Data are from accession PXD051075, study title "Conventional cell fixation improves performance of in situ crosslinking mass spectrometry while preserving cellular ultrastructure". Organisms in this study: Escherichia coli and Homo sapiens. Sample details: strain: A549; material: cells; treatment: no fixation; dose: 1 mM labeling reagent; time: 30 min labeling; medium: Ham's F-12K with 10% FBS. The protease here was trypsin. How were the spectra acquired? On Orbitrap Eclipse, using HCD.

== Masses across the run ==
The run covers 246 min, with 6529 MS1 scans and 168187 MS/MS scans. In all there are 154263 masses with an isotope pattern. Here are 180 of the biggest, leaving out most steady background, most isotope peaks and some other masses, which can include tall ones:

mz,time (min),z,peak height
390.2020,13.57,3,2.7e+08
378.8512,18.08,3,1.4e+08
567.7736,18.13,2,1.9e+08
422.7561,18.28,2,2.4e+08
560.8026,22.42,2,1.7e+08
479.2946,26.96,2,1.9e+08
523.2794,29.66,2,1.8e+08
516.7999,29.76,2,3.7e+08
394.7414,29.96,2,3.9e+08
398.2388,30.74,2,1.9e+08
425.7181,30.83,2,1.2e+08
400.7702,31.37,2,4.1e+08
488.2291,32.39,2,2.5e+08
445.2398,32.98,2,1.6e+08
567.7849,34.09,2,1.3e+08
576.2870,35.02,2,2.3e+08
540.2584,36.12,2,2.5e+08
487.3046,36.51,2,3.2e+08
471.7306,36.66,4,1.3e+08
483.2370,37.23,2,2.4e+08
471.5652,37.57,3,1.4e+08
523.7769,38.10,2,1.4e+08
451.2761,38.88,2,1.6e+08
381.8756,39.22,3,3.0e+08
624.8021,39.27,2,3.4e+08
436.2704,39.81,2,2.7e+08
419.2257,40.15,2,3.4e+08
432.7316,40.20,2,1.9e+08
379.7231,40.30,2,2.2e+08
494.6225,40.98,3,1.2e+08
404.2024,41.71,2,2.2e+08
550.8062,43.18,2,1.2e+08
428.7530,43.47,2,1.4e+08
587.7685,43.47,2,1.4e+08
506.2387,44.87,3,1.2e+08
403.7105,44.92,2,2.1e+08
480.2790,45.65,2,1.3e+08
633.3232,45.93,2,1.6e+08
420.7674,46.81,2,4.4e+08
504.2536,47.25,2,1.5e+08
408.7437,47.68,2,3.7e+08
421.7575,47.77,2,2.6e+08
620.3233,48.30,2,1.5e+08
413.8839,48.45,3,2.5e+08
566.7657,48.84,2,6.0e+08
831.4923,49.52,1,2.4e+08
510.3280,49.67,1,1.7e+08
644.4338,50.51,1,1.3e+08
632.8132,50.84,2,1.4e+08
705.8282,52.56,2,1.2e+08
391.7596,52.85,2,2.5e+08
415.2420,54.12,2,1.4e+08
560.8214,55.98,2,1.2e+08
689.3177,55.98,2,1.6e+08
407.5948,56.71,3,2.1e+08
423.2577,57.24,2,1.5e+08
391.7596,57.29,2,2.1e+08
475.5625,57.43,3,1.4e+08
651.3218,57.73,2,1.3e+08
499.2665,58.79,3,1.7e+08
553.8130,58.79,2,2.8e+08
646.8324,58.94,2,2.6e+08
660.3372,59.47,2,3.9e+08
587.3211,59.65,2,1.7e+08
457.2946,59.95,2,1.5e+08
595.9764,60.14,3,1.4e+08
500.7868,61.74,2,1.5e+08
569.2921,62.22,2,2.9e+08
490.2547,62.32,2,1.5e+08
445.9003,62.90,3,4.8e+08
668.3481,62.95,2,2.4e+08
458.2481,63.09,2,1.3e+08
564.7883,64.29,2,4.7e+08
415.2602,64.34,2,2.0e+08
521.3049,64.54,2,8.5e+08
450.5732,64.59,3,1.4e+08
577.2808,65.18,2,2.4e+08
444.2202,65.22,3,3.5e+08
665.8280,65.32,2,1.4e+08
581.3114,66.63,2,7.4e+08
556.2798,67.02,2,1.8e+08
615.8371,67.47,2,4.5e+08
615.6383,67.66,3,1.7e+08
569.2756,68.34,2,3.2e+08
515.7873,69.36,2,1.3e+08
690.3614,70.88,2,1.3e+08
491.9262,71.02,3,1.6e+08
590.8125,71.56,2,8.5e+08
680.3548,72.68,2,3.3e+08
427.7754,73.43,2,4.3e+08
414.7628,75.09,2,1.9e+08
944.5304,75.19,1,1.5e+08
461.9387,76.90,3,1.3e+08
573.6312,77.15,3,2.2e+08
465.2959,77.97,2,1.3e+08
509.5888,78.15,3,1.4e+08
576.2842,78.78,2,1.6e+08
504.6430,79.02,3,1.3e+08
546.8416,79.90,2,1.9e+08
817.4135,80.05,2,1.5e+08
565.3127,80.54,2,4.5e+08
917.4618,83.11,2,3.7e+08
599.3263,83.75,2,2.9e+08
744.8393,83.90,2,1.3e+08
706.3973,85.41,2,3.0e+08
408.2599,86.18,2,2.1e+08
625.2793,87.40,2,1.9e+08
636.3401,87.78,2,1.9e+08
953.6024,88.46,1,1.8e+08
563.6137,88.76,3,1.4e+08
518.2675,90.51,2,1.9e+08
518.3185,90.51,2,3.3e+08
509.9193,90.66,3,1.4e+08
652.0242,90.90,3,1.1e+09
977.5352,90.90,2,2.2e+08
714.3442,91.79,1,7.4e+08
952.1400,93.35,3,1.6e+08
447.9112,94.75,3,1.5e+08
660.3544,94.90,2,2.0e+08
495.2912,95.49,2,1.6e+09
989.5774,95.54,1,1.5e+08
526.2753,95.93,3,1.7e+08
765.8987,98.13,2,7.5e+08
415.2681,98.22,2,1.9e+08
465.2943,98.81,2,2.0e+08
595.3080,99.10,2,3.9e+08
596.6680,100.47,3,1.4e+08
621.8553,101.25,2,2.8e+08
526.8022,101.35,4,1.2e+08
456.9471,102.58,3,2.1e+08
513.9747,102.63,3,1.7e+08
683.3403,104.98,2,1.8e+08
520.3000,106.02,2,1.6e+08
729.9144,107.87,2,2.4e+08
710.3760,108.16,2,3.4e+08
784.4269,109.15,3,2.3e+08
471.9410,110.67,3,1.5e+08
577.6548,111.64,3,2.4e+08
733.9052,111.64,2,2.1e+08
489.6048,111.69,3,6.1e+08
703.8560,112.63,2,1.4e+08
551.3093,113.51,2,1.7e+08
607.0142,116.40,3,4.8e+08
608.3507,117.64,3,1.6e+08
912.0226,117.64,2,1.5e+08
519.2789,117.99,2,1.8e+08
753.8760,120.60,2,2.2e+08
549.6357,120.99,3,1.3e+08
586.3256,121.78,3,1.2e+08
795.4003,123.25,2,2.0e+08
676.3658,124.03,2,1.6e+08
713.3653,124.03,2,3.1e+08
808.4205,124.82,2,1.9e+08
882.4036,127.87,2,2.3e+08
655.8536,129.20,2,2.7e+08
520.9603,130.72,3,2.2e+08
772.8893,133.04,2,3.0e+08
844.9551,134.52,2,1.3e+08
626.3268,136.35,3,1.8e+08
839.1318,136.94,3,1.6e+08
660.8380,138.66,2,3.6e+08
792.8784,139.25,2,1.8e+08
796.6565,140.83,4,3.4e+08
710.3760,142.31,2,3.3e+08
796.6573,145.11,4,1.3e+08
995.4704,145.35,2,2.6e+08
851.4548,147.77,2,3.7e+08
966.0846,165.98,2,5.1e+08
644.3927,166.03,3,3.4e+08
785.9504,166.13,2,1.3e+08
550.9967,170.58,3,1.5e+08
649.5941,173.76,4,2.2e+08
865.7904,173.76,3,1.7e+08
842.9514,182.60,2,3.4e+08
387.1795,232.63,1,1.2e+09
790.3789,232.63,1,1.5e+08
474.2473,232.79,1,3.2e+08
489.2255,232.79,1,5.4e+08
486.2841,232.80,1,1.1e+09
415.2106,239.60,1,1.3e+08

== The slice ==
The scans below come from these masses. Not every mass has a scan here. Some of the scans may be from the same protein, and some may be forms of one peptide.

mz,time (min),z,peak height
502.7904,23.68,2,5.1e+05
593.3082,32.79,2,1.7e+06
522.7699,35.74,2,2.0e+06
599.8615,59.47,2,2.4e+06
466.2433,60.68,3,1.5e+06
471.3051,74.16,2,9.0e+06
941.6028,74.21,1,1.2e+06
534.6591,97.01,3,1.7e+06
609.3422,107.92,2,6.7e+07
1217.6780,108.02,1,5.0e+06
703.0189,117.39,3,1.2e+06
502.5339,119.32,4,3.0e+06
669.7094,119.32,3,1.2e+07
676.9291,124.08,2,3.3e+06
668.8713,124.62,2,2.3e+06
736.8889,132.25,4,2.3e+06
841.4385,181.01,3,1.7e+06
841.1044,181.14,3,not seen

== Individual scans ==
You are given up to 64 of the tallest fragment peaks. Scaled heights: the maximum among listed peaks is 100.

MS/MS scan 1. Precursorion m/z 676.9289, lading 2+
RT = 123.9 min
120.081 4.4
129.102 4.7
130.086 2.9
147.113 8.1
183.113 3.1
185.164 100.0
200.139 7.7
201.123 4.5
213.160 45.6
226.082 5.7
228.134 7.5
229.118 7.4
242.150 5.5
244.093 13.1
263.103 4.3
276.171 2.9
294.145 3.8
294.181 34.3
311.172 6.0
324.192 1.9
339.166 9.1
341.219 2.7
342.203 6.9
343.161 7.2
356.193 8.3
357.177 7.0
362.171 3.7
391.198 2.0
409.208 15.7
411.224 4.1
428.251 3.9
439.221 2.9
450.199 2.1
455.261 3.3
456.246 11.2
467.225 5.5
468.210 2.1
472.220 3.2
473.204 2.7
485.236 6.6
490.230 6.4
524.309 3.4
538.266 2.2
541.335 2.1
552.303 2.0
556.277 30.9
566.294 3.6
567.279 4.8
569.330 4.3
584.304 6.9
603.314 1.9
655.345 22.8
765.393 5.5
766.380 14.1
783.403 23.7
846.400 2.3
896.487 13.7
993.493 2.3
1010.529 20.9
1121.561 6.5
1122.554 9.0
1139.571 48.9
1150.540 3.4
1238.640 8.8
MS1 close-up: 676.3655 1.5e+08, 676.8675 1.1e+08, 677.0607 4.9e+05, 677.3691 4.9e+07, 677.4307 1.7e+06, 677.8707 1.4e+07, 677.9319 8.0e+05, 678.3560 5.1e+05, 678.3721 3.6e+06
Putative peptide: unidentified

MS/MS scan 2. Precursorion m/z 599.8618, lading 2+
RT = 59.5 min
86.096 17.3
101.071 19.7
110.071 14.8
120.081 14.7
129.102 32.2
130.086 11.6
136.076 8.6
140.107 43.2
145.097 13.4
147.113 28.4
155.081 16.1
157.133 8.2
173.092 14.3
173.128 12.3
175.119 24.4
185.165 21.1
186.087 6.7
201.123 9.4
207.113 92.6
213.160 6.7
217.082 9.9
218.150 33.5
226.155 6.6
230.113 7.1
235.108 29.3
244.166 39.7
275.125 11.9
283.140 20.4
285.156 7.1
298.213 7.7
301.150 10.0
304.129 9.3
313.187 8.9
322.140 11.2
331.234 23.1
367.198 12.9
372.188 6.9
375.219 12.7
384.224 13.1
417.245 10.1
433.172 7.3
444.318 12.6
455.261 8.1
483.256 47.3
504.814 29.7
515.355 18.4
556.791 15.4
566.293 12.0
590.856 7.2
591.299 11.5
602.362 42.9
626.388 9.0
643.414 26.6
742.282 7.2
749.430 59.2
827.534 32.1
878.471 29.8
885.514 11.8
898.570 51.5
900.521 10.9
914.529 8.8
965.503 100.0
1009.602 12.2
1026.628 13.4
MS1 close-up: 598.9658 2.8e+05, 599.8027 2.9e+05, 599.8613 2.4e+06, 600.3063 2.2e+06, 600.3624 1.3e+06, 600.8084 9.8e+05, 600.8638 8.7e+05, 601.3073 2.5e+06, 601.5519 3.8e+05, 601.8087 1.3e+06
Putative peptide: ATQAK[Propionyl]QALLAK
Assignment confidence: 90%
Also possible: -
Fragment assignments:
86.096 17.3 (imm(L/I))
101.071 19.7 (imm(Q))
110.071 14.8 (unknown)
120.081 14.7 (unknown)
129.102 32.2 (y1-H2O)
130.086 11.6 (y1-NH3)
136.076 8.6 (unknown)
140.107 43.2 (unknown)
145.097 13.4 (a2)
147.113 28.4 (y1)
155.081 16.1 (b2-H2O)
157.133 8.2 (unknown)
173.092 14.3 (b2)
173.128 12.3 (unknown)
175.119 24.4 (unknown)
185.165 21.1 (unknown)
186.087 6.7 (unknown)
201.123 9.4 (y2-NH3)
207.113 92.6 (unknown)
213.160 6.7 (unknown)
217.082 9.9 (unknown)
218.150 33.5 (y2)
226.155 6.6 (unknown)
230.113 7.1 (unknown)
235.108 29.3 (unknown)
244.166 39.7 (unknown)
275.125 11.9 (unknown)
283.140 20.4 (b3-H2O)
285.156 7.1 (unknown)
298.213 7.7 (int. ALL)
301.150 10.0 (b3)
304.129 9.3 (unknown)
313.187 8.9 (int. QAL)
322.140 11.2 (unknown)
331.234 23.1 (y3)
367.198 12.9 (unknown)
372.188 6.9 (b4)
375.219 12.7 (unknown)
384.224 13.1 (int. QAK[Propionyl])
417.245 10.1 (unknown)
433.172 7.3 (unknown)
444.318 12.6 (y4)
455.261 8.1 (int. AK[Propionyl]QA)
483.256 47.3 (unknown)
504.814 29.7 (unknown)
515.355 18.4 (y5)
556.791 15.4 (unknown)
566.293 12.0 (unknown)
590.856 7.2 (parent-H2O^2+)
591.299 11.5 (unknown)
602.362 42.9 (unknown)
626.388 9.0 (y6-NH3)
643.414 26.6 (y6)
742.282 7.2 (unknown)
749.430 59.2 (unknown)
827.534 32.1 (y7)
878.471 29.8 (unknown)
885.514 11.8 (unknown)
898.570 51.5 (y8)
900.521 10.9 (unknown)
914.529 8.8 (unknown)
965.503 100.0 (unknown)
1009.602 12.2 (y9-NH3)
1026.628 13.4 (y9)

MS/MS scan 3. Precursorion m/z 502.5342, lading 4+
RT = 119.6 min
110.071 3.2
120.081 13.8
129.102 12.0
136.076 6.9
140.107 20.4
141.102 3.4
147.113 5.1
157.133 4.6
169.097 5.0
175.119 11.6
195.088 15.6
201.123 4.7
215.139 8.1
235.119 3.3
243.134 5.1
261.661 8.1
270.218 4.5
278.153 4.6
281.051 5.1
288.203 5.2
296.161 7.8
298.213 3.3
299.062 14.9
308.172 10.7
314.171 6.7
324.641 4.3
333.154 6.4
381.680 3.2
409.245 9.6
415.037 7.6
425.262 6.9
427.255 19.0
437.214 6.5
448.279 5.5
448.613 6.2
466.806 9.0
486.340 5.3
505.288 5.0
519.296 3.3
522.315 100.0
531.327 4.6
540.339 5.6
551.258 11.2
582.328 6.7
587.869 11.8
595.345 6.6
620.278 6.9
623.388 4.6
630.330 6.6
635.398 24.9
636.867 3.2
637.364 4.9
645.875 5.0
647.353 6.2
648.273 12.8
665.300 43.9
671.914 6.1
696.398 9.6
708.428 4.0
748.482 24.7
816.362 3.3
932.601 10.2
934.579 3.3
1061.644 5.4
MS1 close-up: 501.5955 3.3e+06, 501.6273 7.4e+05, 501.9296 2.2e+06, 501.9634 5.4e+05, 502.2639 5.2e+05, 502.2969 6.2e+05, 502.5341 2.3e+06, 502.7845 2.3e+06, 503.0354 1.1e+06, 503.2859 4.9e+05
Putative peptide: GHLENNPALEK[Propionyl]LLPHIR
Assignment confidence: 90%
Also possible: -
Fragment assignments:
110.071 3.2 (imm(H))
120.081 13.8 (unknown)
129.102 12.0 (unknown)
136.076 6.9 (unknown)
140.107 20.4 (unknown)
141.102 3.4 (int. PA-CO)
147.113 5.1 (unknown)
157.133 4.6 (unknown)
169.097 5.0 (int. PA)
175.119 11.6 (y1)
195.088 15.6 (b2)
201.123 4.7 (unknown)
215.139 8.1 (int. LE-CO)
235.119 3.3 (int. PH)
243.134 5.1 (int. LE)
261.661 8.1 (y4^2+)
270.218 4.5 (int. K[Propionyl]L-CO)
278.153 4.6 (unknown)
281.051 5.1 (unknown)
288.203 5.2 (y2)
296.161 7.8 (int. EK[Propionyl]-H2O)
298.213 3.3 (int. K[Propionyl]L)
299.062 14.9 (unknown)
308.172 10.7 (b3)
314.171 6.7 (int. EK[Propionyl])
324.641 4.3 (b6-NH3^2+)
333.154 6.4 (b6^2+)
381.680 3.2 (b7^2+)
409.245 9.6 (int. LEK[Propionyl]-H2O)
415.037 7.6 (unknown)
425.262 6.9 (y3)
427.255 19.0 (int. LEK[Propionyl])
437.214 6.5 (b4)
448.279 5.5 (y11^3+)
448.613 6.2 (y11^3+ 13C)
466.806 9.0 (y7^2+)
486.340 5.3 (unknown)
505.288 5.0 (y4-NH3)
519.296 3.3 (unknown)
522.315 100.0 (y4)
531.327 4.6 (y8^2+)
540.339 5.6 (int. LEK[Propionyl]L)
551.258 11.2 (b5)
582.328 6.7 (unknown)
587.869 11.8 (y9^2+)
595.345 6.6 (int. PALEK[Propionyl])
620.278 6.9 (unknown)
623.388 4.6 (y10^2+)
630.330 6.6 (unknown)
635.398 24.9 (y5)
636.867 3.2 (unknown)
637.364 4.9 (unknown)
645.875 5.0 (unknown)
647.353 6.2 (unknown)
648.273 12.8 (b6-NH3)
665.300 43.9 (b6)
671.914 6.1 (y11^2+)
696.398 9.6 (unknown)
708.428 4.0 (int. PALEK[Propionyl]L)
748.482 24.7 (y6)
816.362 3.3 (b8-NH3)
932.601 10.2 (y7)
934.579 3.3 (unknown)
1061.644 5.4 (y8)

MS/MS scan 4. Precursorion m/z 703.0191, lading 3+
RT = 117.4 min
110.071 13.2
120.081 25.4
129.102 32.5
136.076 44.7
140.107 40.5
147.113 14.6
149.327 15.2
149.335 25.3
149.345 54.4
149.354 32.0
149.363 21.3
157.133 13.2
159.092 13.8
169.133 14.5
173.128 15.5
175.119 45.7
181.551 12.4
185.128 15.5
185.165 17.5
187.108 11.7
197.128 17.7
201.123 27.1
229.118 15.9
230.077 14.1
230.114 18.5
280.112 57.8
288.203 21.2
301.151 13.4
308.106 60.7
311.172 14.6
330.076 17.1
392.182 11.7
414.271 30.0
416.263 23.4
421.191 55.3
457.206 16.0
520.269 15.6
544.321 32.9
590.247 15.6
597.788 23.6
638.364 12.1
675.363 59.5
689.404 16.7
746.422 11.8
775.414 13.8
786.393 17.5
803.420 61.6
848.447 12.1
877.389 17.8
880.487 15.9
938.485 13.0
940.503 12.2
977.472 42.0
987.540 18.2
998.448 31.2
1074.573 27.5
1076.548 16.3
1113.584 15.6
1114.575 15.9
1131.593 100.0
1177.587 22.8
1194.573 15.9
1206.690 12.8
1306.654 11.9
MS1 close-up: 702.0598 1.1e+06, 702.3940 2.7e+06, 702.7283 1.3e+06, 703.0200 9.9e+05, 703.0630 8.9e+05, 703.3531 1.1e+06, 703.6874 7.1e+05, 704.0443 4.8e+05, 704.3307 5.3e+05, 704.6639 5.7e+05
Putative peptide: C[Carbamidomethyl]FIVGADNVGSK[Propionyl]QMQQIR
Assignment confidence: 90%
Also possible: -
Fragment assignments:
110.071 13.2 (unknown)
120.081 25.4 (imm(F))
129.102 32.5 (unknown)
136.076 44.7 (unknown)
140.107 40.5 (unknown)
147.113 14.6 (unknown)
149.327 15.2 (unknown)
149.335 25.3 (unknown)
149.345 54.4 (unknown)
149.354 32.0 (unknown)
149.363 21.3 (unknown)
157.133 13.2 (unknown)
159.092 13.8 (unknown)
169.133 14.5 (unknown)
173.128 15.5 (unknown)
175.119 45.7 (y1)
181.551 12.4 (unknown)
185.128 15.5 (unknown)
185.165 17.5 (unknown)
187.108 11.7 (unknown)
197.128 17.7 (unknown)
201.123 27.1 (unknown)
229.118 15.9 (unknown)
230.077 14.1 (int. DN)
230.114 18.5 (unknown)
280.112 57.8 (a2)
288.203 21.2 (y2)
301.151 13.4 (unknown)
308.106 60.7 (b2)
311.172 14.6 (unknown)
330.076 17.1 (unknown)
392.182 11.7 (unknown)
414.271 30.0 (unknown)
416.263 23.4 (y3)
421.191 55.3 (b3)
457.206 16.0 (unknown)
520.269 15.6 (unknown)
544.321 32.9 (y4)
590.247 15.6 (unknown)
597.788 23.6 (unknown)
638.364 12.1 (unknown)
675.363 59.5 (y5)
689.404 16.7 (unknown)
746.422 11.8 (unknown)
775.414 13.8 (unknown)
786.393 17.5 (y6-NH3)
803.420 61.6 (y6)
848.447 12.1 (unknown)
877.389 17.8 (b8)
880.487 15.9 (unknown)
938.485 13.0 (unknown)
940.503 12.2 (unknown)
977.472 42.0 (unknown)
987.540 18.2 (y7)
998.448 31.2 (unknown)
1074.573 27.5 (y8)
1076.548 16.3 (unknown)
1113.584 15.6 (y9-H2O)
1114.575 15.9 (y9-NH3)
1131.593 100.0 (y9)
1177.587 22.8 (unknown)
1194.573 15.9 (unknown)
1206.690 12.8 (unknown)
1306.654 11.9 (unknown)

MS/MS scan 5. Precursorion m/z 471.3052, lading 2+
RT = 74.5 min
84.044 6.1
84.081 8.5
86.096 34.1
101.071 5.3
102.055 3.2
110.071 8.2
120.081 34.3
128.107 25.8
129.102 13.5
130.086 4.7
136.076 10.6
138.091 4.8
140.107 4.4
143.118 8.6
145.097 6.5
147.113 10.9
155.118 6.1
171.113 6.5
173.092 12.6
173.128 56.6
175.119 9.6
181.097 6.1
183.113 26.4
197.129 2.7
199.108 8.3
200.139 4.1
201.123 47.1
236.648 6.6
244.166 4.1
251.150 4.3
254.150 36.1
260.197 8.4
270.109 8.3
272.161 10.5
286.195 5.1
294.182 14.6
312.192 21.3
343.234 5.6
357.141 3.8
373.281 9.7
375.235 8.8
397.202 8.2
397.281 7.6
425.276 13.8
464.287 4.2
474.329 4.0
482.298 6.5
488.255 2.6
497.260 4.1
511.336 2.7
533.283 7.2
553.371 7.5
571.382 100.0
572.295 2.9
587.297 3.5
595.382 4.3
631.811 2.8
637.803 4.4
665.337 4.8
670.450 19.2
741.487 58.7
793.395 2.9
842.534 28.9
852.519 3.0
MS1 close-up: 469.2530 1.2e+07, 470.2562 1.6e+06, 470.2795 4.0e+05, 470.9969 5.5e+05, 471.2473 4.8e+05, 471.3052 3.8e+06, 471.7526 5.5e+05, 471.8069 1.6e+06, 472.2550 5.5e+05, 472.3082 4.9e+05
Putative peptide: VTAVPTLLK
Assignment confidence: 99%
Also possible: -
Fragment assignments:
84.044 6.1 (unknown)
84.081 8.5 (imm(K-NH3))
86.096 34.1 (imm(L/I))
101.071 5.3 (unknown)
102.055 3.2 (unknown)
110.071 8.2 (unknown)
120.081 34.3 (unknown)
128.107 25.8 (unknown)
129.102 13.5 (y1-H2O)
130.086 4.7 (y1-NH3)
136.076 10.6 (unknown)
138.091 4.8 (unknown)
140.107 4.4 (unknown)
143.118 8.6 (int. AV-CO)
145.097 6.5 (int. TA-CO)
147.113 10.9 (y1)
155.118 6.1 (unknown)
171.113 6.5 (int. AV)
173.092 12.6 (int. TA)
173.128 56.6 (a2)
175.119 9.6 (unknown)
181.097 6.1 (int. PT-H2O)
183.113 26.4 (b2-H2O)
197.129 2.7 (int. VP)
199.108 8.3 (int. PT)
200.139 4.1 (unknown)
201.123 47.1 (b2)
236.648 6.6 (unknown)
244.166 4.1 (a3)
251.150 4.3 (unknown)
254.150 36.1 (b3-H2O)
260.197 8.4 (y2)
270.109 8.3 (unknown)
272.161 10.5 (b3)
286.195 5.1 (y5^2+)
294.182 14.6 (int. PTL-H2O)
312.192 21.3 (int. PTL)
343.234 5.6 (unknown)
357.141 3.8 (unknown)
373.281 9.7 (y3)
375.235 8.8 (unknown)
397.202 8.2 (unknown)
397.281 7.6 (unknown)
425.276 13.8 (int. PTLL)
464.287 4.2 (unknown)
474.329 4.0 (y4)
482.298 6.5 (unknown)
488.255 2.6 (unknown)
497.260 4.1 (unknown)
511.336 2.7 (unknown)
533.283 7.2 (unknown)
553.371 7.5 (y5-H2O)
571.382 100.0 (y5)
572.295 2.9 (unknown)
587.297 3.5 (unknown)
595.382 4.3 (unknown)
631.811 2.8 (unknown)
637.803 4.4 (unknown)
665.337 4.8 (unknown)
670.450 19.2 (y6)
741.487 58.7 (y7)
793.395 2.9 (unknown)
842.534 28.9 (y8)
852.519 3.0 (unknown)

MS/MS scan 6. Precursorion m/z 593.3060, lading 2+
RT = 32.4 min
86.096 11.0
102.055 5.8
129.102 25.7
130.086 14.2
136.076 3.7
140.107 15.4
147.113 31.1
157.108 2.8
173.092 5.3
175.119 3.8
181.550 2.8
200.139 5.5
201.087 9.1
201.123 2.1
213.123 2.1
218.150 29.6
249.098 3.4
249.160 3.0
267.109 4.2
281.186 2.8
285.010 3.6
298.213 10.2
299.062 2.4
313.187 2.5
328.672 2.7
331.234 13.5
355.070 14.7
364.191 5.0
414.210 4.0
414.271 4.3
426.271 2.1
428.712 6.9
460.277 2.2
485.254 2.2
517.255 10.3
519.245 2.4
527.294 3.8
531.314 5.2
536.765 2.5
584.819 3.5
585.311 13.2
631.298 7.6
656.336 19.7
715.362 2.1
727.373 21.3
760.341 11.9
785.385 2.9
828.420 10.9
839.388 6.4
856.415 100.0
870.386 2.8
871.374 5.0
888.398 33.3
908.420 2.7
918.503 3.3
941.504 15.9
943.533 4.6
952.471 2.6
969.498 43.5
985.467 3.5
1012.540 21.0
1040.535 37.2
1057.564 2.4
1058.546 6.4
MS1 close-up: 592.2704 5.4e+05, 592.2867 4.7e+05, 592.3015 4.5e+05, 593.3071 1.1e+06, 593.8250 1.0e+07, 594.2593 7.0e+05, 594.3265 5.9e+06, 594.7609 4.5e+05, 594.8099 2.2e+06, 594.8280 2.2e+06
Putative peptide: LK[Propionyl]QENPNMR
Assignment confidence: 90%
Also possible: -
Fragment assignments:
86.096 11.0 (imm(L/I))
102.055 5.8 (imm(E))
129.102 25.7 (unknown)
130.086 14.2 (unknown)
136.076 3.7 (unknown)
140.107 15.4 (unknown)
147.113 31.1 (unknown)
157.108 2.8 (y1-H2O)
173.092 5.3 (unknown)
175.119 3.8 (y1)
181.550 2.8 (unknown)
200.139 5.5 (unknown)
201.087 9.1 (unknown)
201.123 2.1 (unknown)
213.123 2.1 (unknown)
218.150 29.6 (unknown)
249.098 3.4 (unknown)
249.160 3.0 (unknown)
267.109 4.2 (unknown)
281.186 2.8 (b2-NH3)
285.010 3.6 (unknown)
298.213 10.2 (b2)
299.062 2.4 (unknown)
313.187 2.5 (unknown)
328.672 2.7 (unknown)
331.234 13.5 (unknown)
355.070 14.7 (unknown)
364.191 5.0 (unknown)
414.210 4.0 (unknown)
414.271 4.3 (unknown)
426.271 2.1 (b3)
428.712 6.9 (unknown)
460.277 2.2 (unknown)
485.254 2.2 (unknown)
517.255 10.3 (y4)
519.245 2.4 (unknown)
527.294 3.8 (unknown)
531.314 5.2 (unknown)
536.765 2.5 (y8^2+)
584.819 3.5 (unknown)
585.311 13.2 (unknown)
631.298 7.6 (y5)
656.336 19.7 (unknown)
715.362 2.1 (unknown)
727.373 21.3 (unknown)
760.341 11.9 (y6)
785.385 2.9 (unknown)
828.420 10.9 (unknown)
839.388 6.4 (unknown)
856.415 100.0 (unknown)
870.386 2.8 (y7-H2O)
871.374 5.0 (y7-NH3)
888.398 33.3 (y7)
908.420 2.7 (unknown)
918.503 3.3 (unknown)
941.504 15.9 (unknown)
943.533 4.6 (unknown)
952.471 2.6 (unknown)
969.498 43.5 (unknown)
985.467 3.5 (unknown)
1012.540 21.0 (unknown)
1040.535 37.2 (unknown)
1057.564 2.4 (unknown)
1058.546 6.4 (unknown)

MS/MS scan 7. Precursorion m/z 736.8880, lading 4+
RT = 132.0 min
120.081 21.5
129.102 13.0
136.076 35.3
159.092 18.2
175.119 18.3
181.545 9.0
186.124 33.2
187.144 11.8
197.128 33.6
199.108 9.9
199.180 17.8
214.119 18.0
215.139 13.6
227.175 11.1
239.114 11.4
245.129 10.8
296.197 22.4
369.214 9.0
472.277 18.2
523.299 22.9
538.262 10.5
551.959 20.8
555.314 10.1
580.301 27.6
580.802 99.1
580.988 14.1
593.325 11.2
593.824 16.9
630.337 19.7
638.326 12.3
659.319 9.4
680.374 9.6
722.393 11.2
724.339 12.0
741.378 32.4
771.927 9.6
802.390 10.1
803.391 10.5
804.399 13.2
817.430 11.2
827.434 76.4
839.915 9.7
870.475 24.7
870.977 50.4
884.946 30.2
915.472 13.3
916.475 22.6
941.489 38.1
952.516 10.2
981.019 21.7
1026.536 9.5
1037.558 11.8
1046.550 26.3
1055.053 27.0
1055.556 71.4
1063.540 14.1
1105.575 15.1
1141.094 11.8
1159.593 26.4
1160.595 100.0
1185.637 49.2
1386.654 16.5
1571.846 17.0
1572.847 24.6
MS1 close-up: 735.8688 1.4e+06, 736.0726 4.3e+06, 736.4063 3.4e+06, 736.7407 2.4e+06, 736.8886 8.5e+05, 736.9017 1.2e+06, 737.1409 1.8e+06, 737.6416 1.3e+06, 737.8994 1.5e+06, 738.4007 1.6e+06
Putative peptide: NVASVC[Carbamidomethyl]LQIGYPTVASVPHSIIN[Deamidated]GYKR
Assignment confidence: 60%
Also possible: -
Fragment assignments:
120.081 21.5 (unknown)
129.102 13.0 (unknown)
136.076 35.3 (imm(Y))
159.092 18.2 (unknown)
175.119 18.3 (y1)
181.545 9.0 (unknown)
186.124 33.2 (a2)
187.144 11.8 (unknown)
197.128 33.6 (unknown)
199.108 9.9 (unknown)
199.180 17.8 (unknown)
214.119 18.0 (b2)
215.139 13.6 (unknown)
227.175 11.1 (unknown)
239.114 11.4 (unknown)
245.129 10.8 (unknown)
296.197 22.4 (unknown)
369.214 9.0 (unknown)
472.277 18.2 (unknown)
523.299 22.9 (y4)
538.262 10.5 (unknown)
551.959 20.8 (unknown)
555.314 10.1 (unknown)
580.301 27.6 (unknown)
580.802 99.1 (unknown)
580.988 14.1 (unknown)
593.325 11.2 (y10^2+)
593.824 16.9 (unknown)
630.337 19.7 (unknown)
638.326 12.3 (y5)
659.319 9.4 (unknown)
680.374 9.6 (unknown)
722.393 11.2 (unknown)
724.339 12.0 (unknown)
741.378 32.4 (unknown)
771.927 9.6 (unknown)
802.390 10.1 (unknown)
803.391 10.5 (unknown)
804.399 13.2 (unknown)
817.430 11.2 (unknown)
827.434 76.4 (unknown)
839.915 9.7 (unknown)
870.475 24.7 (y16^2+)
870.977 50.4 (y16^2+ 13C)
884.946 30.2 (unknown)
915.472 13.3 (unknown)
916.475 22.6 (unknown)
941.489 38.1 (unknown)
952.516 10.2 (unknown)
981.019 21.7 (unknown)
1026.536 9.5 (unknown)
1037.558 11.8 (unknown)
1046.550 26.3 (unknown)
1055.053 27.0 (unknown)
1055.556 71.4 (unknown)
1063.540 14.1 (unknown)
1105.575 15.1 (unknown)
1141.094 11.8 (unknown)
1159.593 26.4 (unknown)
1160.595 100.0 (unknown)
1185.637 49.2 (y10)
1386.654 16.5 (unknown)
1571.846 17.0 (unknown)
1572.847 24.6 (unknown)

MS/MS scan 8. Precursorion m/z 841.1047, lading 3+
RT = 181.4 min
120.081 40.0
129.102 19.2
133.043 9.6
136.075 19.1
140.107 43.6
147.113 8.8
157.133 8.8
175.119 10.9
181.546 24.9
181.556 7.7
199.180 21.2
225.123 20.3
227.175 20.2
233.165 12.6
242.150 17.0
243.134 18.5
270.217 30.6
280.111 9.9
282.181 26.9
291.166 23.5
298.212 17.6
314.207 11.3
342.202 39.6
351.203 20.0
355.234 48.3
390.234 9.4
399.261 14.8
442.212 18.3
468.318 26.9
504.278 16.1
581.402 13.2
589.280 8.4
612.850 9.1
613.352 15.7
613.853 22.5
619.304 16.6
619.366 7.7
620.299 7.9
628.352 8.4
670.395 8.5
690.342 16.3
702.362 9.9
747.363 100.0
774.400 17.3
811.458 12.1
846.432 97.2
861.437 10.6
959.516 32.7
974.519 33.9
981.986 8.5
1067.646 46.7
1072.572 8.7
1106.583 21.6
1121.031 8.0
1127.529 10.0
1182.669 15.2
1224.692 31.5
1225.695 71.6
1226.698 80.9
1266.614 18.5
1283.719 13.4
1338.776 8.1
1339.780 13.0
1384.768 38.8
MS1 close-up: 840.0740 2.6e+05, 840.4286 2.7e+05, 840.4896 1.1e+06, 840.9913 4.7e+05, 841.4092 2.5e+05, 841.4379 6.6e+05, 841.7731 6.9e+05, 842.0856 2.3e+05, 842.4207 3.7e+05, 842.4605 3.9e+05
Putative peptide: IIQLLDDYPK[Propionyl]C[Carbamidomethyl]FIVGADNVGSK
Assignment confidence: 90%
Also possible: -
Fragment assignments:
120.081 40.0 (imm(F))
129.102 19.2 (y1-H2O)
133.043 9.6 (imm(C(cam)))
136.075 19.1 (imm(Y))
140.107 43.6 (unknown)
147.113 8.8 (y1)
157.133 8.8 (unknown)
175.119 10.9 (unknown)
181.546 24.9 (unknown)
181.556 7.7 (unknown)
199.180 21.2 (a2)
225.123 20.3 (unknown)
227.175 20.2 (b2)
233.165 12.6 (unknown)
242.150 17.0 (int. IQ)
243.134 18.5 (unknown)
270.217 30.6 (unknown)
280.111 9.9 (unknown)
282.181 26.9 (int. PK[Propionyl])
291.166 23.5 (y3)
298.212 17.6 (unknown)
314.207 11.3 (unknown)
342.202 39.6 (int. LLD)
351.203 20.0 (unknown)
355.234 48.3 (b3)
390.234 9.4 (y4)
399.261 14.8 (unknown)
442.212 18.3 (int. PK[Propionyl]C[Carbamidomethyl])
468.318 26.9 (b4)
504.278 16.1 (y5)
581.402 13.2 (b5)
589.280 8.4 (int. PK[Propionyl]C[Carbamidomethyl]F)
612.850 9.1 (unknown)
613.352 15.7 (unknown)
613.853 22.5 (unknown)
619.304 16.6 (y6)
619.366 7.7 (unknown)
620.299 7.9 (unknown)
628.352 8.4 (b10^2+)
670.395 8.5 (unknown)
690.342 16.3 (y7)
702.362 9.9 (int. PK[Propionyl]C[Carbamidomethyl]FI)
747.363 100.0 (y8)
774.400 17.3 (y14^2+)
811.458 12.1 (b7)
846.432 97.2 (y9)
861.437 10.6 (unknown)
959.516 32.7 (y10)
974.519 33.9 (b8)
981.986 8.5 (unknown)
1067.646 46.7 (unknown)
1072.572 8.7 (unknown)
1106.583 21.6 (y11)
1121.031 8.0 (unknown)
1127.529 10.0 (unknown)
1182.669 15.2 (unknown)
1224.692 31.5 (unknown)
1225.695 71.6 (unknown)
1226.698 80.9 (unknown)
1266.614 18.5 (y12)
1283.719 13.4 (unknown)
1338.776 8.1 (unknown)
1339.780 13.0 (unknown)
1384.768 38.8 (unknown)

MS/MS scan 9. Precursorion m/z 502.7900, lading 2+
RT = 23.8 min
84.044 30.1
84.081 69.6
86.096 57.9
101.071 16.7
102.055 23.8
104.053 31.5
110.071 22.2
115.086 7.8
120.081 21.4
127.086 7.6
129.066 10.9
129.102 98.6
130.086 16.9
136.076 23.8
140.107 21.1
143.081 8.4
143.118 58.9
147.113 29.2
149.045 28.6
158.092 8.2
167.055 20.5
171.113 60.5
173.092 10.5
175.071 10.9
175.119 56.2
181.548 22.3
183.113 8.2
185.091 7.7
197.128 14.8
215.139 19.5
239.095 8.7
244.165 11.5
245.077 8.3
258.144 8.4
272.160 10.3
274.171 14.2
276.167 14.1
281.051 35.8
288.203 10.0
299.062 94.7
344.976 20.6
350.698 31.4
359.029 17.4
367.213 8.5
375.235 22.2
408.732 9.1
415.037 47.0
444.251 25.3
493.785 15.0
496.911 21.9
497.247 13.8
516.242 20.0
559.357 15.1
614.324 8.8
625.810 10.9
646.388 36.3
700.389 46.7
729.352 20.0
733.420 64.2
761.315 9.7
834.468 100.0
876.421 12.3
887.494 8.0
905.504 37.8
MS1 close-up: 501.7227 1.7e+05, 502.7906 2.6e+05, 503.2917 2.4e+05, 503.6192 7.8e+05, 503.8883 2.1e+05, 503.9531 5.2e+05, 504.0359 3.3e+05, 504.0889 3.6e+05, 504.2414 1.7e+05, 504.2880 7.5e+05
Putative peptide: VATSSK[Propionyl]VTR
Assignment confidence: 90%
Also possible: -
Fragment assignments:
84.044 30.1 (unknown)
84.081 69.6 (unknown)
86.096 57.9 (unknown)
101.071 16.7 (unknown)
102.055 23.8 (unknown)
104.053 31.5 (unknown)
110.071 22.2 (unknown)
115.086 7.8 (unknown)
120.081 21.4 (unknown)
127.086 7.6 (unknown)
129.066 10.9 (unknown)
129.102 98.6 (unknown)
130.086 16.9 (unknown)
136.076 23.8 (unknown)
140.107 21.1 (unknown)
143.081 8.4 (unknown)
143.118 58.9 (a2)
147.113 29.2 (unknown)
149.045 28.6 (unknown)
158.092 8.2 (y1-NH3)
167.055 20.5 (unknown)
171.113 60.5 (b2)
173.092 10.5 (unknown)
175.071 10.9 (unknown)
175.119 56.2 (y1)
181.548 22.3 (unknown)
183.113 8.2 (unknown)
185.091 7.7 (unknown)
197.128 14.8 (unknown)
215.139 19.5 (unknown)
239.095 8.7 (unknown)
244.165 11.5 (a3)
245.077 8.3 (unknown)
258.144 8.4 (unknown)
272.160 10.3 (b3)
274.171 14.2 (unknown)
276.167 14.1 (y2)
281.051 35.8 (unknown)
288.203 10.0 (unknown)
299.062 94.7 (unknown)
344.976 20.6 (unknown)
350.698 31.4 (unknown)
359.029 17.4 (unknown)
367.213 8.5 (y6^2+)
375.235 22.2 (y3)
408.732 9.1 (y7-H2O^2+)
415.037 47.0 (unknown)
444.251 25.3 (y8-H2O^2+)
493.785 15.0 (parent-H2O^2+)
496.911 21.9 (unknown)
497.247 13.8 (unknown)
516.242 20.0 (unknown)
559.357 15.1 (y4)
614.324 8.8 (unknown)
625.810 10.9 (unknown)
646.388 36.3 (y5)
700.389 46.7 (unknown)
729.352 20.0 (unknown)
733.420 64.2 (y6)
761.315 9.7 (unknown)
834.468 100.0 (y7)
876.421 12.3 (unknown)
887.494 8.0 (y8-H2O)
905.504 37.8 (y8)

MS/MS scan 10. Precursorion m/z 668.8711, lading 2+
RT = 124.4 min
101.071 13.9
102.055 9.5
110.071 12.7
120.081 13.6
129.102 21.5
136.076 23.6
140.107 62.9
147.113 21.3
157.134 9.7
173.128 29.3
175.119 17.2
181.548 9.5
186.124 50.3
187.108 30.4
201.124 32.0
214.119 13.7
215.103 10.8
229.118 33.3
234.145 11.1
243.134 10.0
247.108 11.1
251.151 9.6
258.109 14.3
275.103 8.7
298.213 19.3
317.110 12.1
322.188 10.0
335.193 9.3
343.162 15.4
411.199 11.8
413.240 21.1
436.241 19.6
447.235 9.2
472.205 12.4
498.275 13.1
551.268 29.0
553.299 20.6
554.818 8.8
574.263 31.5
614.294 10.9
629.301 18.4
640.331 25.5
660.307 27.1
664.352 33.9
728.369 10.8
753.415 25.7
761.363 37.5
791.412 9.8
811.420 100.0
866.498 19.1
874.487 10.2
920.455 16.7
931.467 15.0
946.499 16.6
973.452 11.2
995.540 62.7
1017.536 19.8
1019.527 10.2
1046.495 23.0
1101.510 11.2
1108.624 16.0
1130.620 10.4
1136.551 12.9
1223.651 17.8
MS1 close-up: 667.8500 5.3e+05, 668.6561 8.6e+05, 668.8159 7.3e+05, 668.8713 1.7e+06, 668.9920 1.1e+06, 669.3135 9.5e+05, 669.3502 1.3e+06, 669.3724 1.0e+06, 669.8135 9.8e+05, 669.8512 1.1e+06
Putative peptide: IDLK[Propionyl]FIDTTSK
Assignment confidence: 90%
Also possible: -
Fragment assignments:
101.071 13.9 (unknown)
102.055 9.5 (unknown)
110.071 12.7 (unknown)
120.081 13.6 (imm(F))
129.102 21.5 (y1-H2O)
136.076 23.6 (unknown)
140.107 62.9 (unknown)
147.113 21.3 (y1)
157.134 9.7 (unknown)
173.128 29.3 (unknown)
175.119 17.2 (unknown)
181.548 9.5 (unknown)
186.124 50.3 (unknown)
187.108 30.4 (unknown)
201.124 32.0 (a2)
214.119 13.7 (unknown)
215.103 10.8 (unknown)
229.118 33.3 (b2)
234.145 11.1 (y2)
243.134 10.0 (unknown)
247.108 11.1 (unknown)
251.151 9.6 (unknown)
258.109 14.3 (unknown)
275.103 8.7 (unknown)
298.213 19.3 (unknown)
317.110 12.1 (unknown)
322.188 10.0 (unknown)
335.193 9.3 (y3)
343.162 15.4 (unknown)
411.199 11.8 (unknown)
413.240 21.1 (int. DLK[Propionyl])
436.241 19.6 (y4)
447.235 9.2 (unknown)
472.205 12.4 (unknown)
498.275 13.1 (y8^2+)
551.268 29.0 (y5)
553.299 20.6 (unknown)
554.818 8.8 (y9^2+)
574.263 31.5 (unknown)
614.294 10.9 (unknown)
629.301 18.4 (unknown)
640.331 25.5 (unknown)
660.307 27.1 (unknown)
664.352 33.9 (y6)
728.369 10.8 (unknown)
753.415 25.7 (unknown)
761.363 37.5 (unknown)
791.412 9.8 (unknown)
811.420 100.0 (y7)
866.498 19.1 (unknown)
874.487 10.2 (unknown)
920.455 16.7 (unknown)
931.467 15.0 (unknown)
946.499 16.6 (unknown)
973.452 11.2 (unknown)
995.540 62.7 (y8)
1017.536 19.8 (unknown)
1019.527 10.2 (unknown)
1046.495 23.0 (unknown)
1101.510 11.2 (unknown)
1108.624 16.0 (y9)
1130.620 10.4 (unknown)
1136.551 12.9 (unknown)
1223.651 17.8 (y10)

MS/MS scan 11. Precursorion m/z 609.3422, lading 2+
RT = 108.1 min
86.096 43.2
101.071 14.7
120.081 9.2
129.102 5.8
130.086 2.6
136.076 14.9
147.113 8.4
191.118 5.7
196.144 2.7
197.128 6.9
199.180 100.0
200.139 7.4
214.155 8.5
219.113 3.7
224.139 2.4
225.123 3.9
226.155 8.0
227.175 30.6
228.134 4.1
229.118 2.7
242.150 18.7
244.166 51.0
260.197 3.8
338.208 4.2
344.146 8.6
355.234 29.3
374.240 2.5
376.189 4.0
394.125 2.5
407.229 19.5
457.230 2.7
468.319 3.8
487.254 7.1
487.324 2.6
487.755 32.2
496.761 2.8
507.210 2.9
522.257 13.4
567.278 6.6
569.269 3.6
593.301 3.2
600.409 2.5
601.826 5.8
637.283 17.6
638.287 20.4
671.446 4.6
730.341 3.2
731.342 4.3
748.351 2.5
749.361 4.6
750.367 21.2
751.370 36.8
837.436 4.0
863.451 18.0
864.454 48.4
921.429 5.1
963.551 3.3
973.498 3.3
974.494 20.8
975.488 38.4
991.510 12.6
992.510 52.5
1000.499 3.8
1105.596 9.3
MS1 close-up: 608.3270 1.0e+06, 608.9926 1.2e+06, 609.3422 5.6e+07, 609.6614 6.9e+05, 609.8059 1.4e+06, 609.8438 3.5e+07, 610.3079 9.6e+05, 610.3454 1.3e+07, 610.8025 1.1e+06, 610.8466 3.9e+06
Against scan 8, the neutral mass is about 1303.62 Da lighter. The peaks in common include that scan's b2, b3, b4 and y1.
Putative peptide: IIQLLDDYPK
Assignment confidence: 99%
Also possible: -
Fragment assignments:
86.096 43.2 (imm(L/I))
101.071 14.7 (imm(Q))
120.081 9.2 (unknown)
129.102 5.8 (y1-H2O)
130.086 2.6 (y1-NH3)
136.076 14.9 (imm(Y))
147.113 8.4 (y1)
191.118 5.7 (unknown)
196.144 2.7 (unknown)
197.128 6.9 (unknown)
199.180 100.0 (a2)
200.139 7.4 (unknown)
214.155 8.5 (int. IQ-CO)
219.113 3.7 (unknown)
224.139 2.4 (unknown)
225.123 3.9 (unknown)
226.155 8.0 (y2-H2O)
227.175 30.6 (b2)
228.134 4.1 (unknown)
229.118 2.7 (int. LD)
242.150 18.7 (int. IQ)
244.166 51.0 (y2)
260.197 3.8 (unknown)
338.208 4.2 (b3-NH3)
344.146 8.6 (int. LDD)
355.234 29.3 (b3)
374.240 2.5 (unknown)
376.189 4.0 (unknown)
394.125 2.5 (int. DDY)
407.229 19.5 (y3)
457.230 2.7 (int. LLDD)
468.319 3.8 (b4)
487.254 7.1 (y8-H2O^2+)
487.324 2.6 (unknown)
487.755 32.2 (unknown)
496.761 2.8 (unknown)
507.210 2.9 (int. LDDY)
522.257 13.4 (y4)
567.278 6.6 (unknown)
569.269 3.6 (unknown)
593.301 3.2 (unknown)
600.409 2.5 (unknown)
601.826 5.8 (unknown)
637.283 17.6 (y5)
638.287 20.4 (unknown)
671.446 4.6 (unknown)
730.341 3.2 (unknown)
731.342 4.3 (unknown)
748.351 2.5 (unknown)
749.361 4.6 (unknown)
750.367 21.2 (y6)
751.370 36.8 (unknown)
837.436 4.0 (unknown)
863.451 18.0 (y7)
864.454 48.4 (unknown)
921.429 5.1 (unknown)
963.551 3.3 (unknown)
973.498 3.3 (y8-H2O)
974.494 20.8 (unknown)
975.488 38.4 (unknown)
991.510 12.6 (y8)
992.510 52.5 (unknown)
1000.499 3.8 (unknown)
1105.596 9.3 (unknown)

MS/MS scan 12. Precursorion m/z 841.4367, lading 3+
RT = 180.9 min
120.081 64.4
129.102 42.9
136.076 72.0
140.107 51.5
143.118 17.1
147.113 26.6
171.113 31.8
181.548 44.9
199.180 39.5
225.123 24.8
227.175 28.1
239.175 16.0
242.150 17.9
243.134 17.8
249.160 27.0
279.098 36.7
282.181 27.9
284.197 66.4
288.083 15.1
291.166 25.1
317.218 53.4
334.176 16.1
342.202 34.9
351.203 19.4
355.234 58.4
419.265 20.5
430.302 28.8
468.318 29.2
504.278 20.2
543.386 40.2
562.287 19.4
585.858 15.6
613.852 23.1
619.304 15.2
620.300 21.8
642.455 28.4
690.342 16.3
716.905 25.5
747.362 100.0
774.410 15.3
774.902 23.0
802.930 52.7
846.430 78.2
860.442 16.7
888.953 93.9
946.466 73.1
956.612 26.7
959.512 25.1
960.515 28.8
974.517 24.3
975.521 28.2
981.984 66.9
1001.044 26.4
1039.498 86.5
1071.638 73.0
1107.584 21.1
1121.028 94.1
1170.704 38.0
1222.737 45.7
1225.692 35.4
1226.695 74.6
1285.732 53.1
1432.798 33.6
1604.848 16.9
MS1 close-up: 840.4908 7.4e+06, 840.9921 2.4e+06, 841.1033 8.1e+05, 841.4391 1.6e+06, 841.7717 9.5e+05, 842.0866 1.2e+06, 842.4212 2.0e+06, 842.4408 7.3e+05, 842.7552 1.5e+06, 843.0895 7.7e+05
Against scan 8, the neutral mass is about 1.00 Da heavier. The peaks in common include scan 8's y1, y3, y5, y6, y7, y8, y9 and y10. Moved by the same mass, divided by the ion's charge: that scan's y14^2+ to 774.902.
Putative peptide: IIQLLDDYPK[Carbamidomethyl]C[Carbamidomethyl]FIVGADNVGSK
Assignment confidence: 70%
Also possible: -
Fragment assignments:
120.081 64.4 (imm(F))
129.102 42.9 (y1-H2O)
136.076 72.0 (imm(Y))
140.107 51.5 (unknown)
143.118 17.1 (unknown)
147.113 26.6 (y1)
171.113 31.8 (unknown)
181.548 44.9 (unknown)
199.180 39.5 (a2)
225.123 24.8 (unknown)
227.175 28.1 (b2)
239.175 16.0 (unknown)
242.150 17.9 (unknown)
243.134 17.8 (unknown)
249.160 27.0 (unknown)
279.098 36.7 (unknown)
282.181 27.9 (unknown)
284.197 66.4 (unknown)
288.083 15.1 (unknown)
291.166 25.1 (y3)
317.218 53.4 (unknown)
334.176 16.1 (unknown)
342.202 34.9 (int. LLD)
351.203 19.4 (unknown)
355.234 58.4 (b3)
419.265 20.5 (unknown)
430.302 28.8 (unknown)
468.318 29.2 (b4)
504.278 20.2 (y5)
543.386 40.2 (unknown)
562.287 19.4 (unknown)
585.858 15.6 (unknown)
613.852 23.1 (unknown)
619.304 15.2 (y6)
620.300 21.8 (unknown)
642.455 28.4 (unknown)
690.342 16.3 (y7)
716.905 25.5 (unknown)
747.362 100.0 (y8)
774.410 15.3 (unknown)
774.902 23.0 (y14^2+)
802.930 52.7 (unknown)
846.430 78.2 (y9)
860.442 16.7 (unknown)
888.953 93.9 (unknown)
946.466 73.1 (unknown)
956.612 26.7 (unknown)
959.512 25.1 (y10)
960.515 28.8 (y10 13C)
974.517 24.3 (b8)
975.521 28.2 (b8 13C)
981.984 66.9 (unknown)
1001.044 26.4 (unknown)
1039.498 86.5 (unknown)
1071.638 73.0 (unknown)
1107.584 21.1 (unknown)
1121.028 94.1 (unknown)
1170.704 38.0 (unknown)
1222.737 45.7 (unknown)
1225.692 35.4 (unknown)
1226.695 74.6 (unknown)
1285.732 53.1 (unknown)
1432.798 33.6 (unknown)
1604.848 16.9 (unknown)

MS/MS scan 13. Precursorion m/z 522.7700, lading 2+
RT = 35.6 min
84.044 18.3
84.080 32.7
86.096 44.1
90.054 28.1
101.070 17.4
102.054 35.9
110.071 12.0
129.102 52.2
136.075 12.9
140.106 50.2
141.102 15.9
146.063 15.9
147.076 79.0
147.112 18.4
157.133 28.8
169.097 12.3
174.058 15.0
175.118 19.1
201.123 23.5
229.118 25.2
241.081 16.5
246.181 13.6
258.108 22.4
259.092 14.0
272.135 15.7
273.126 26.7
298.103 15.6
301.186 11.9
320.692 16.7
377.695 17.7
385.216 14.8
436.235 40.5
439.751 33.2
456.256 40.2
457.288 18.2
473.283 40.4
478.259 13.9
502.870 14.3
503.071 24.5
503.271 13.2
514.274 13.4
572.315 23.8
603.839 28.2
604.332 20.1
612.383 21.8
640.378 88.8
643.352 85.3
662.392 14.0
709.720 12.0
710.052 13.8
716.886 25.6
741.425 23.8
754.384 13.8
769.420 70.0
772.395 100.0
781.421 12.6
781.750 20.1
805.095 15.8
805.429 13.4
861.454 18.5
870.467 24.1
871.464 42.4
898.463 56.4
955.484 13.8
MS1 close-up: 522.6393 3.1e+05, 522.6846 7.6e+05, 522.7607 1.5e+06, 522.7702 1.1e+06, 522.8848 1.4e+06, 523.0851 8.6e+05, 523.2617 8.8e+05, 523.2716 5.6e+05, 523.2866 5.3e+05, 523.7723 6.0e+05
Putative peptide: DRIAK[Propionyl]EEGA
Assignment confidence: 90%
Also possible: -
Fragment assignments:
84.044 18.3 (imm(E-H2O))
84.080 32.7 (unknown)
86.096 44.1 (imm(L/I))
90.054 28.1 (y1)
101.070 17.4 (unknown)
102.054 35.9 (imm(E))
110.071 12.0 (unknown)
129.102 52.2 (unknown)
136.075 12.9 (unknown)
140.106 50.2 (unknown)
141.102 15.9 (unknown)
146.063 15.9 (unknown)
147.076 79.0 (y2)
147.112 18.4 (unknown)
157.133 28.8 (unknown)
169.097 12.3 (unknown)
174.058 15.0 (unknown)
175.118 19.1 (unknown)
201.123 23.5 (unknown)
229.118 25.2 (unknown)
241.081 16.5 (unknown)
246.181 13.6 (unknown)
258.108 22.4 (y3-H2O)
259.092 14.0 (unknown)
272.135 15.7 (b2)
273.126 26.7 (unknown)
298.103 15.6 (unknown)
301.186 11.9 (unknown)
320.692 16.7 (b5^2+)
377.695 17.7 (unknown)
385.216 14.8 (b3)
436.235 40.5 (unknown)
439.751 33.2 (unknown)
456.256 40.2 (b4)
457.288 18.2 (unknown)
473.283 40.4 (unknown)
478.259 13.9 (unknown)
502.870 14.3 (unknown)
503.071 24.5 (unknown)
503.271 13.2 (unknown)
514.274 13.4 (unknown)
572.315 23.8 (unknown)
603.839 28.2 (unknown)
604.332 20.1 (unknown)
612.383 21.8 (a5)
640.378 88.8 (b5)
643.352 85.3 (unknown)
662.392 14.0 (unknown)
709.720 12.0 (unknown)
710.052 13.8 (unknown)
716.886 25.6 (unknown)
741.425 23.8 (a6)
754.384 13.8 (unknown)
769.420 70.0 (b6)
772.395 100.0 (unknown)
781.421 12.6 (unknown)
781.750 20.1 (unknown)
805.095 15.8 (unknown)
805.429 13.4 (unknown)
861.454 18.5 (unknown)
870.467 24.1 (a7)
871.464 42.4 (unknown)
898.463 56.4 (b7)
955.484 13.8 (b8)

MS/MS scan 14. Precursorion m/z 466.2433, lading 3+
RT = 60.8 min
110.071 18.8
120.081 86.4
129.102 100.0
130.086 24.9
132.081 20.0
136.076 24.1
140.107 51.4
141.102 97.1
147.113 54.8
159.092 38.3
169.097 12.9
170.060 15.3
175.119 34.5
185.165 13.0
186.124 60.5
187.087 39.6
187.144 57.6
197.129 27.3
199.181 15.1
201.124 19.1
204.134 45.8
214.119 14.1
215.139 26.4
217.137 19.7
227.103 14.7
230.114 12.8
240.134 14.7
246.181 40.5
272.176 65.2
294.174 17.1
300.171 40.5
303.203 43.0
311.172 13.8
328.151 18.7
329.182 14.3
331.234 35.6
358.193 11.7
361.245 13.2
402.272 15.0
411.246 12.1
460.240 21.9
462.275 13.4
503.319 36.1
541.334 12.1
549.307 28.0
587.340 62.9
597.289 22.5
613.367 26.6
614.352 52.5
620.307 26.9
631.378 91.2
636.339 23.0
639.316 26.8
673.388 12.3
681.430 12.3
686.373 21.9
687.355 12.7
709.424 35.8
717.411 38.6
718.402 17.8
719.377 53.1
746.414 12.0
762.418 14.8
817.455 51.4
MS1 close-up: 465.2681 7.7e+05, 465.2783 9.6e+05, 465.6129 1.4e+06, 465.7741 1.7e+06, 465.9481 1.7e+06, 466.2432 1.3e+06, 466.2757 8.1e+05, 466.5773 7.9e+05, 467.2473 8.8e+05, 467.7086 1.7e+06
Putative peptide: QLEKDFSSMK[Propionyl]K
Assignment confidence: 75%
Also possible: -
Fragment assignments:
110.071 18.8 (unknown)
120.081 86.4 (imm(F))
129.102 100.0 (y1-H2O)
130.086 24.9 (y1-NH3)
132.081 20.0 (unknown)
136.076 24.1 (unknown)
140.107 51.4 (unknown)
141.102 97.1 (unknown)
147.113 54.8 (y1)
159.092 38.3 (unknown)
169.097 12.9 (unknown)
170.060 15.3 (unknown)
175.119 34.5 (unknown)
185.165 13.0 (unknown)
186.124 60.5 (unknown)
187.087 39.6 (unknown)
187.144 57.6 (unknown)
197.129 27.3 (unknown)
199.181 15.1 (unknown)
201.124 19.1 (unknown)
204.134 45.8 (unknown)
214.119 14.1 (unknown)
215.139 26.4 (unknown)
217.137 19.7 (unknown)
227.103 14.7 (unknown)
230.114 12.8 (unknown)
240.134 14.7 (unknown)
246.181 40.5 (unknown)
272.176 65.2 (unknown)
294.174 17.1 (unknown)
300.171 40.5 (unknown)
303.203 43.0 (unknown)
311.172 13.8 (unknown)
328.151 18.7 (unknown)
329.182 14.3 (unknown)
331.234 35.6 (y2)
358.193 11.7 (unknown)
361.245 13.2 (unknown)
402.272 15.0 (unknown)
411.246 12.1 (unknown)
460.240 21.9 (parent-H2O^3+)
462.275 13.4 (y3)
503.319 36.1 (unknown)
541.334 12.1 (unknown)
549.307 28.0 (y4)
587.340 62.9 (unknown)
597.289 22.5 (b5-NH3)
613.367 26.6 (unknown)
614.352 52.5 (unknown)
620.307 26.9 (unknown)
631.378 91.2 (unknown)
636.339 23.0 (y5)
639.316 26.8 (unknown)
673.388 12.3 (unknown)
681.430 12.3 (unknown)
686.373 21.9 (unknown)
687.355 12.7 (unknown)
709.424 35.8 (unknown)
717.411 38.6 (unknown)
718.402 17.8 (unknown)
719.377 53.1 (unknown)
746.414 12.0 (unknown)
762.418 14.8 (unknown)
817.455 51.4 (unknown)

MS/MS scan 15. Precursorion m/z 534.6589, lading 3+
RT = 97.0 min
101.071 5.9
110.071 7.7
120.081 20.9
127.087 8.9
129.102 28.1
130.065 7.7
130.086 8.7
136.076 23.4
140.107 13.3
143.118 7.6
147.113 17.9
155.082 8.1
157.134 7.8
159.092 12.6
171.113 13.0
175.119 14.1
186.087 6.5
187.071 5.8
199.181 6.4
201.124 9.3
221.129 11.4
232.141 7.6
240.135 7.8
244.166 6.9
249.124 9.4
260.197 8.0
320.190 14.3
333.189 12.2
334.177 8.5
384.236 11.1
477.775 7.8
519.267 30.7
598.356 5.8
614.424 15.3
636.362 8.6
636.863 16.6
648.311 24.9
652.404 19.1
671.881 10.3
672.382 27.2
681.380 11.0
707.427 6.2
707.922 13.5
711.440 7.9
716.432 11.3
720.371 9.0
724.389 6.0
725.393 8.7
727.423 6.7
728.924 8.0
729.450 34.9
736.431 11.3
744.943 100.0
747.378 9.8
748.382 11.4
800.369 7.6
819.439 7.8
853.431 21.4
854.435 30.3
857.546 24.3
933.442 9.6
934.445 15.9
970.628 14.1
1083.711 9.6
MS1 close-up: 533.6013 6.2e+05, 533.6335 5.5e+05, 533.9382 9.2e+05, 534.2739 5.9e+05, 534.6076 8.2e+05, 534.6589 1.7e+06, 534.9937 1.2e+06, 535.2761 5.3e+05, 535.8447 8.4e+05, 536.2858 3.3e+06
Putative peptide: IGQGYLIKDGK[Propionyl]LIK
Assignment confidence: 85%
Also possible: -
Fragment assignments:
101.071 5.9 (imm(Q))
110.071 7.7 (unknown)
120.081 20.9 (unknown)
127.087 8.9 (unknown)
129.102 28.1 (y1-H2O)
130.065 7.7 (unknown)
130.086 8.7 (y1-NH3)
136.076 23.4 (imm(Y))
140.107 13.3 (unknown)
143.118 7.6 (a2)
147.113 17.9 (y1)
155.082 8.1 (unknown)
157.134 7.8 (unknown)
159.092 12.6 (unknown)
171.113 13.0 (b2)
175.119 14.1 (unknown)
186.087 6.5 (int. GQ)
187.071 5.8 (unknown)
199.181 6.4 (unknown)
201.124 9.3 (unknown)
221.129 11.4 (unknown)
232.141 7.6 (unknown)
240.135 7.8 (unknown)
244.166 6.9 (unknown)
249.124 9.4 (unknown)
260.197 8.0 (y2)
320.190 14.3 (unknown)
333.189 12.2 (unknown)
334.177 8.5 (int. GYL)
384.236 11.1 (unknown)
477.775 7.8 (unknown)
519.267 30.7 (unknown)
598.356 5.8 (unknown)
614.424 15.3 (y5)
636.362 8.6 (unknown)
636.863 16.6 (unknown)
648.311 24.9 (unknown)
652.404 19.1 (y11^2+)
671.881 10.3 (unknown)
672.382 27.2 (unknown)
681.380 11.0 (unknown)
707.427 6.2 (y12-H2O^2+)
707.922 13.5 (y12-NH3^2+)
711.440 7.9 (y6-H2O)
716.432 11.3 (y12^2+)
720.371 9.0 (unknown)
724.389 6.0 (unknown)
725.393 8.7 (unknown)
727.423 6.7 (unknown)
728.924 8.0 (unknown)
729.450 34.9 (y6)
736.431 11.3 (y13-NH3^2+)
744.943 100.0 (y13^2+)
747.378 9.8 (unknown)
748.382 11.4 (unknown)
800.369 7.6 (unknown)
819.439 7.8 (unknown)
853.431 21.4 (unknown)
854.435 30.3 (unknown)
857.546 24.3 (y7)
933.442 9.6 (unknown)
934.445 15.9 (unknown)
970.628 14.1 (y8)
1083.711 9.6 (y9)

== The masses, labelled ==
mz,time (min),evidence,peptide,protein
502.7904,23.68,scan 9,VATSSK[Propionyl]VTR,CCDC124
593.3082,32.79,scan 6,LK[Propionyl]QENPNMR,CCDC124
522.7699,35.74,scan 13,DRIAK[Propionyl]EEGA,RPL3
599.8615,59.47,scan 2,ATQAK[Propionyl]QALLAK,RPL7L1
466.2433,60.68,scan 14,QLEKDFSSMK[Propionyl]K (uncertain),"RPL3, if the peptide is right"
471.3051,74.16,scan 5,VTAVPTLLK,TXNDC17
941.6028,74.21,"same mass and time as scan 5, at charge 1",VTAVPTLLK,TXNDC17
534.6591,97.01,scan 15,IGQGYLIKDGK[Propionyl]LIK,RPL3
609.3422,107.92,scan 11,IIQLLDDYPK,RPLP0 (or a close relative)
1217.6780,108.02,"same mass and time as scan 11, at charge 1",IIQLLDDYPK,RPLP0 (or a close relative)
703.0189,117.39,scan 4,C[Carbamidomethyl]FIVGADNVGSK[Propionyl]QMQQIR,RPLP0 (or a close relative)
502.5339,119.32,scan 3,GHLENNPALEK[Propionyl]LLPHIR,RPLP0
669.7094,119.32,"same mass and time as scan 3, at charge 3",GHLENNPALEK[Propionyl]LLPHIR,RPLP0
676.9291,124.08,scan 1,not assigned,-
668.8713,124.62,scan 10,IDLK[Propionyl]FIDTTSK,RPL3
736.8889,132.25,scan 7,NVASVC[Carbamidomethyl]LQIGYPTVASVPHSIIN[Deamidated]GYKR (uncertain),"RPLP0, if the peptide is right"
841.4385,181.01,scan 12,IIQLLDDYPK[Carbamidomethyl]C[Carbamidomethyl]FIVGADNVGSK (uncertain),"RPLP0 (or a close relative), if the peptide is right"
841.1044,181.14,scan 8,IIQLLDDYPK[Propionyl]C[Carbamidomethyl]FIVGADNVGSK,RPLP0 (or a close relative)

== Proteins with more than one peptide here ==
- Scans 3, 4, 8 and 11: 4 peptides of Large ribosomal subunit protein uL10 (RPLP0, P05388). These scans cover residues 17-44 and 67-83 of its 317 residues. 3 of the peptides could also come from a close relative. Scans 7 and 12 may belong here too.
- Scans 6 and 9: 2 peptides of Coiled-coil domain-containing protein 124 (CCDC124, Q96CT7). These scans cover residues 89-97 and 184-192 of its 223 residues.
- Scans 10, 13 and 15: 3 peptides of Large ribosomal subunit protein uL3 (RPL3, P39023). These scans cover residues 287-300, 363-373 and 395-403 of its 403 residues. Scan 14 may belong here too.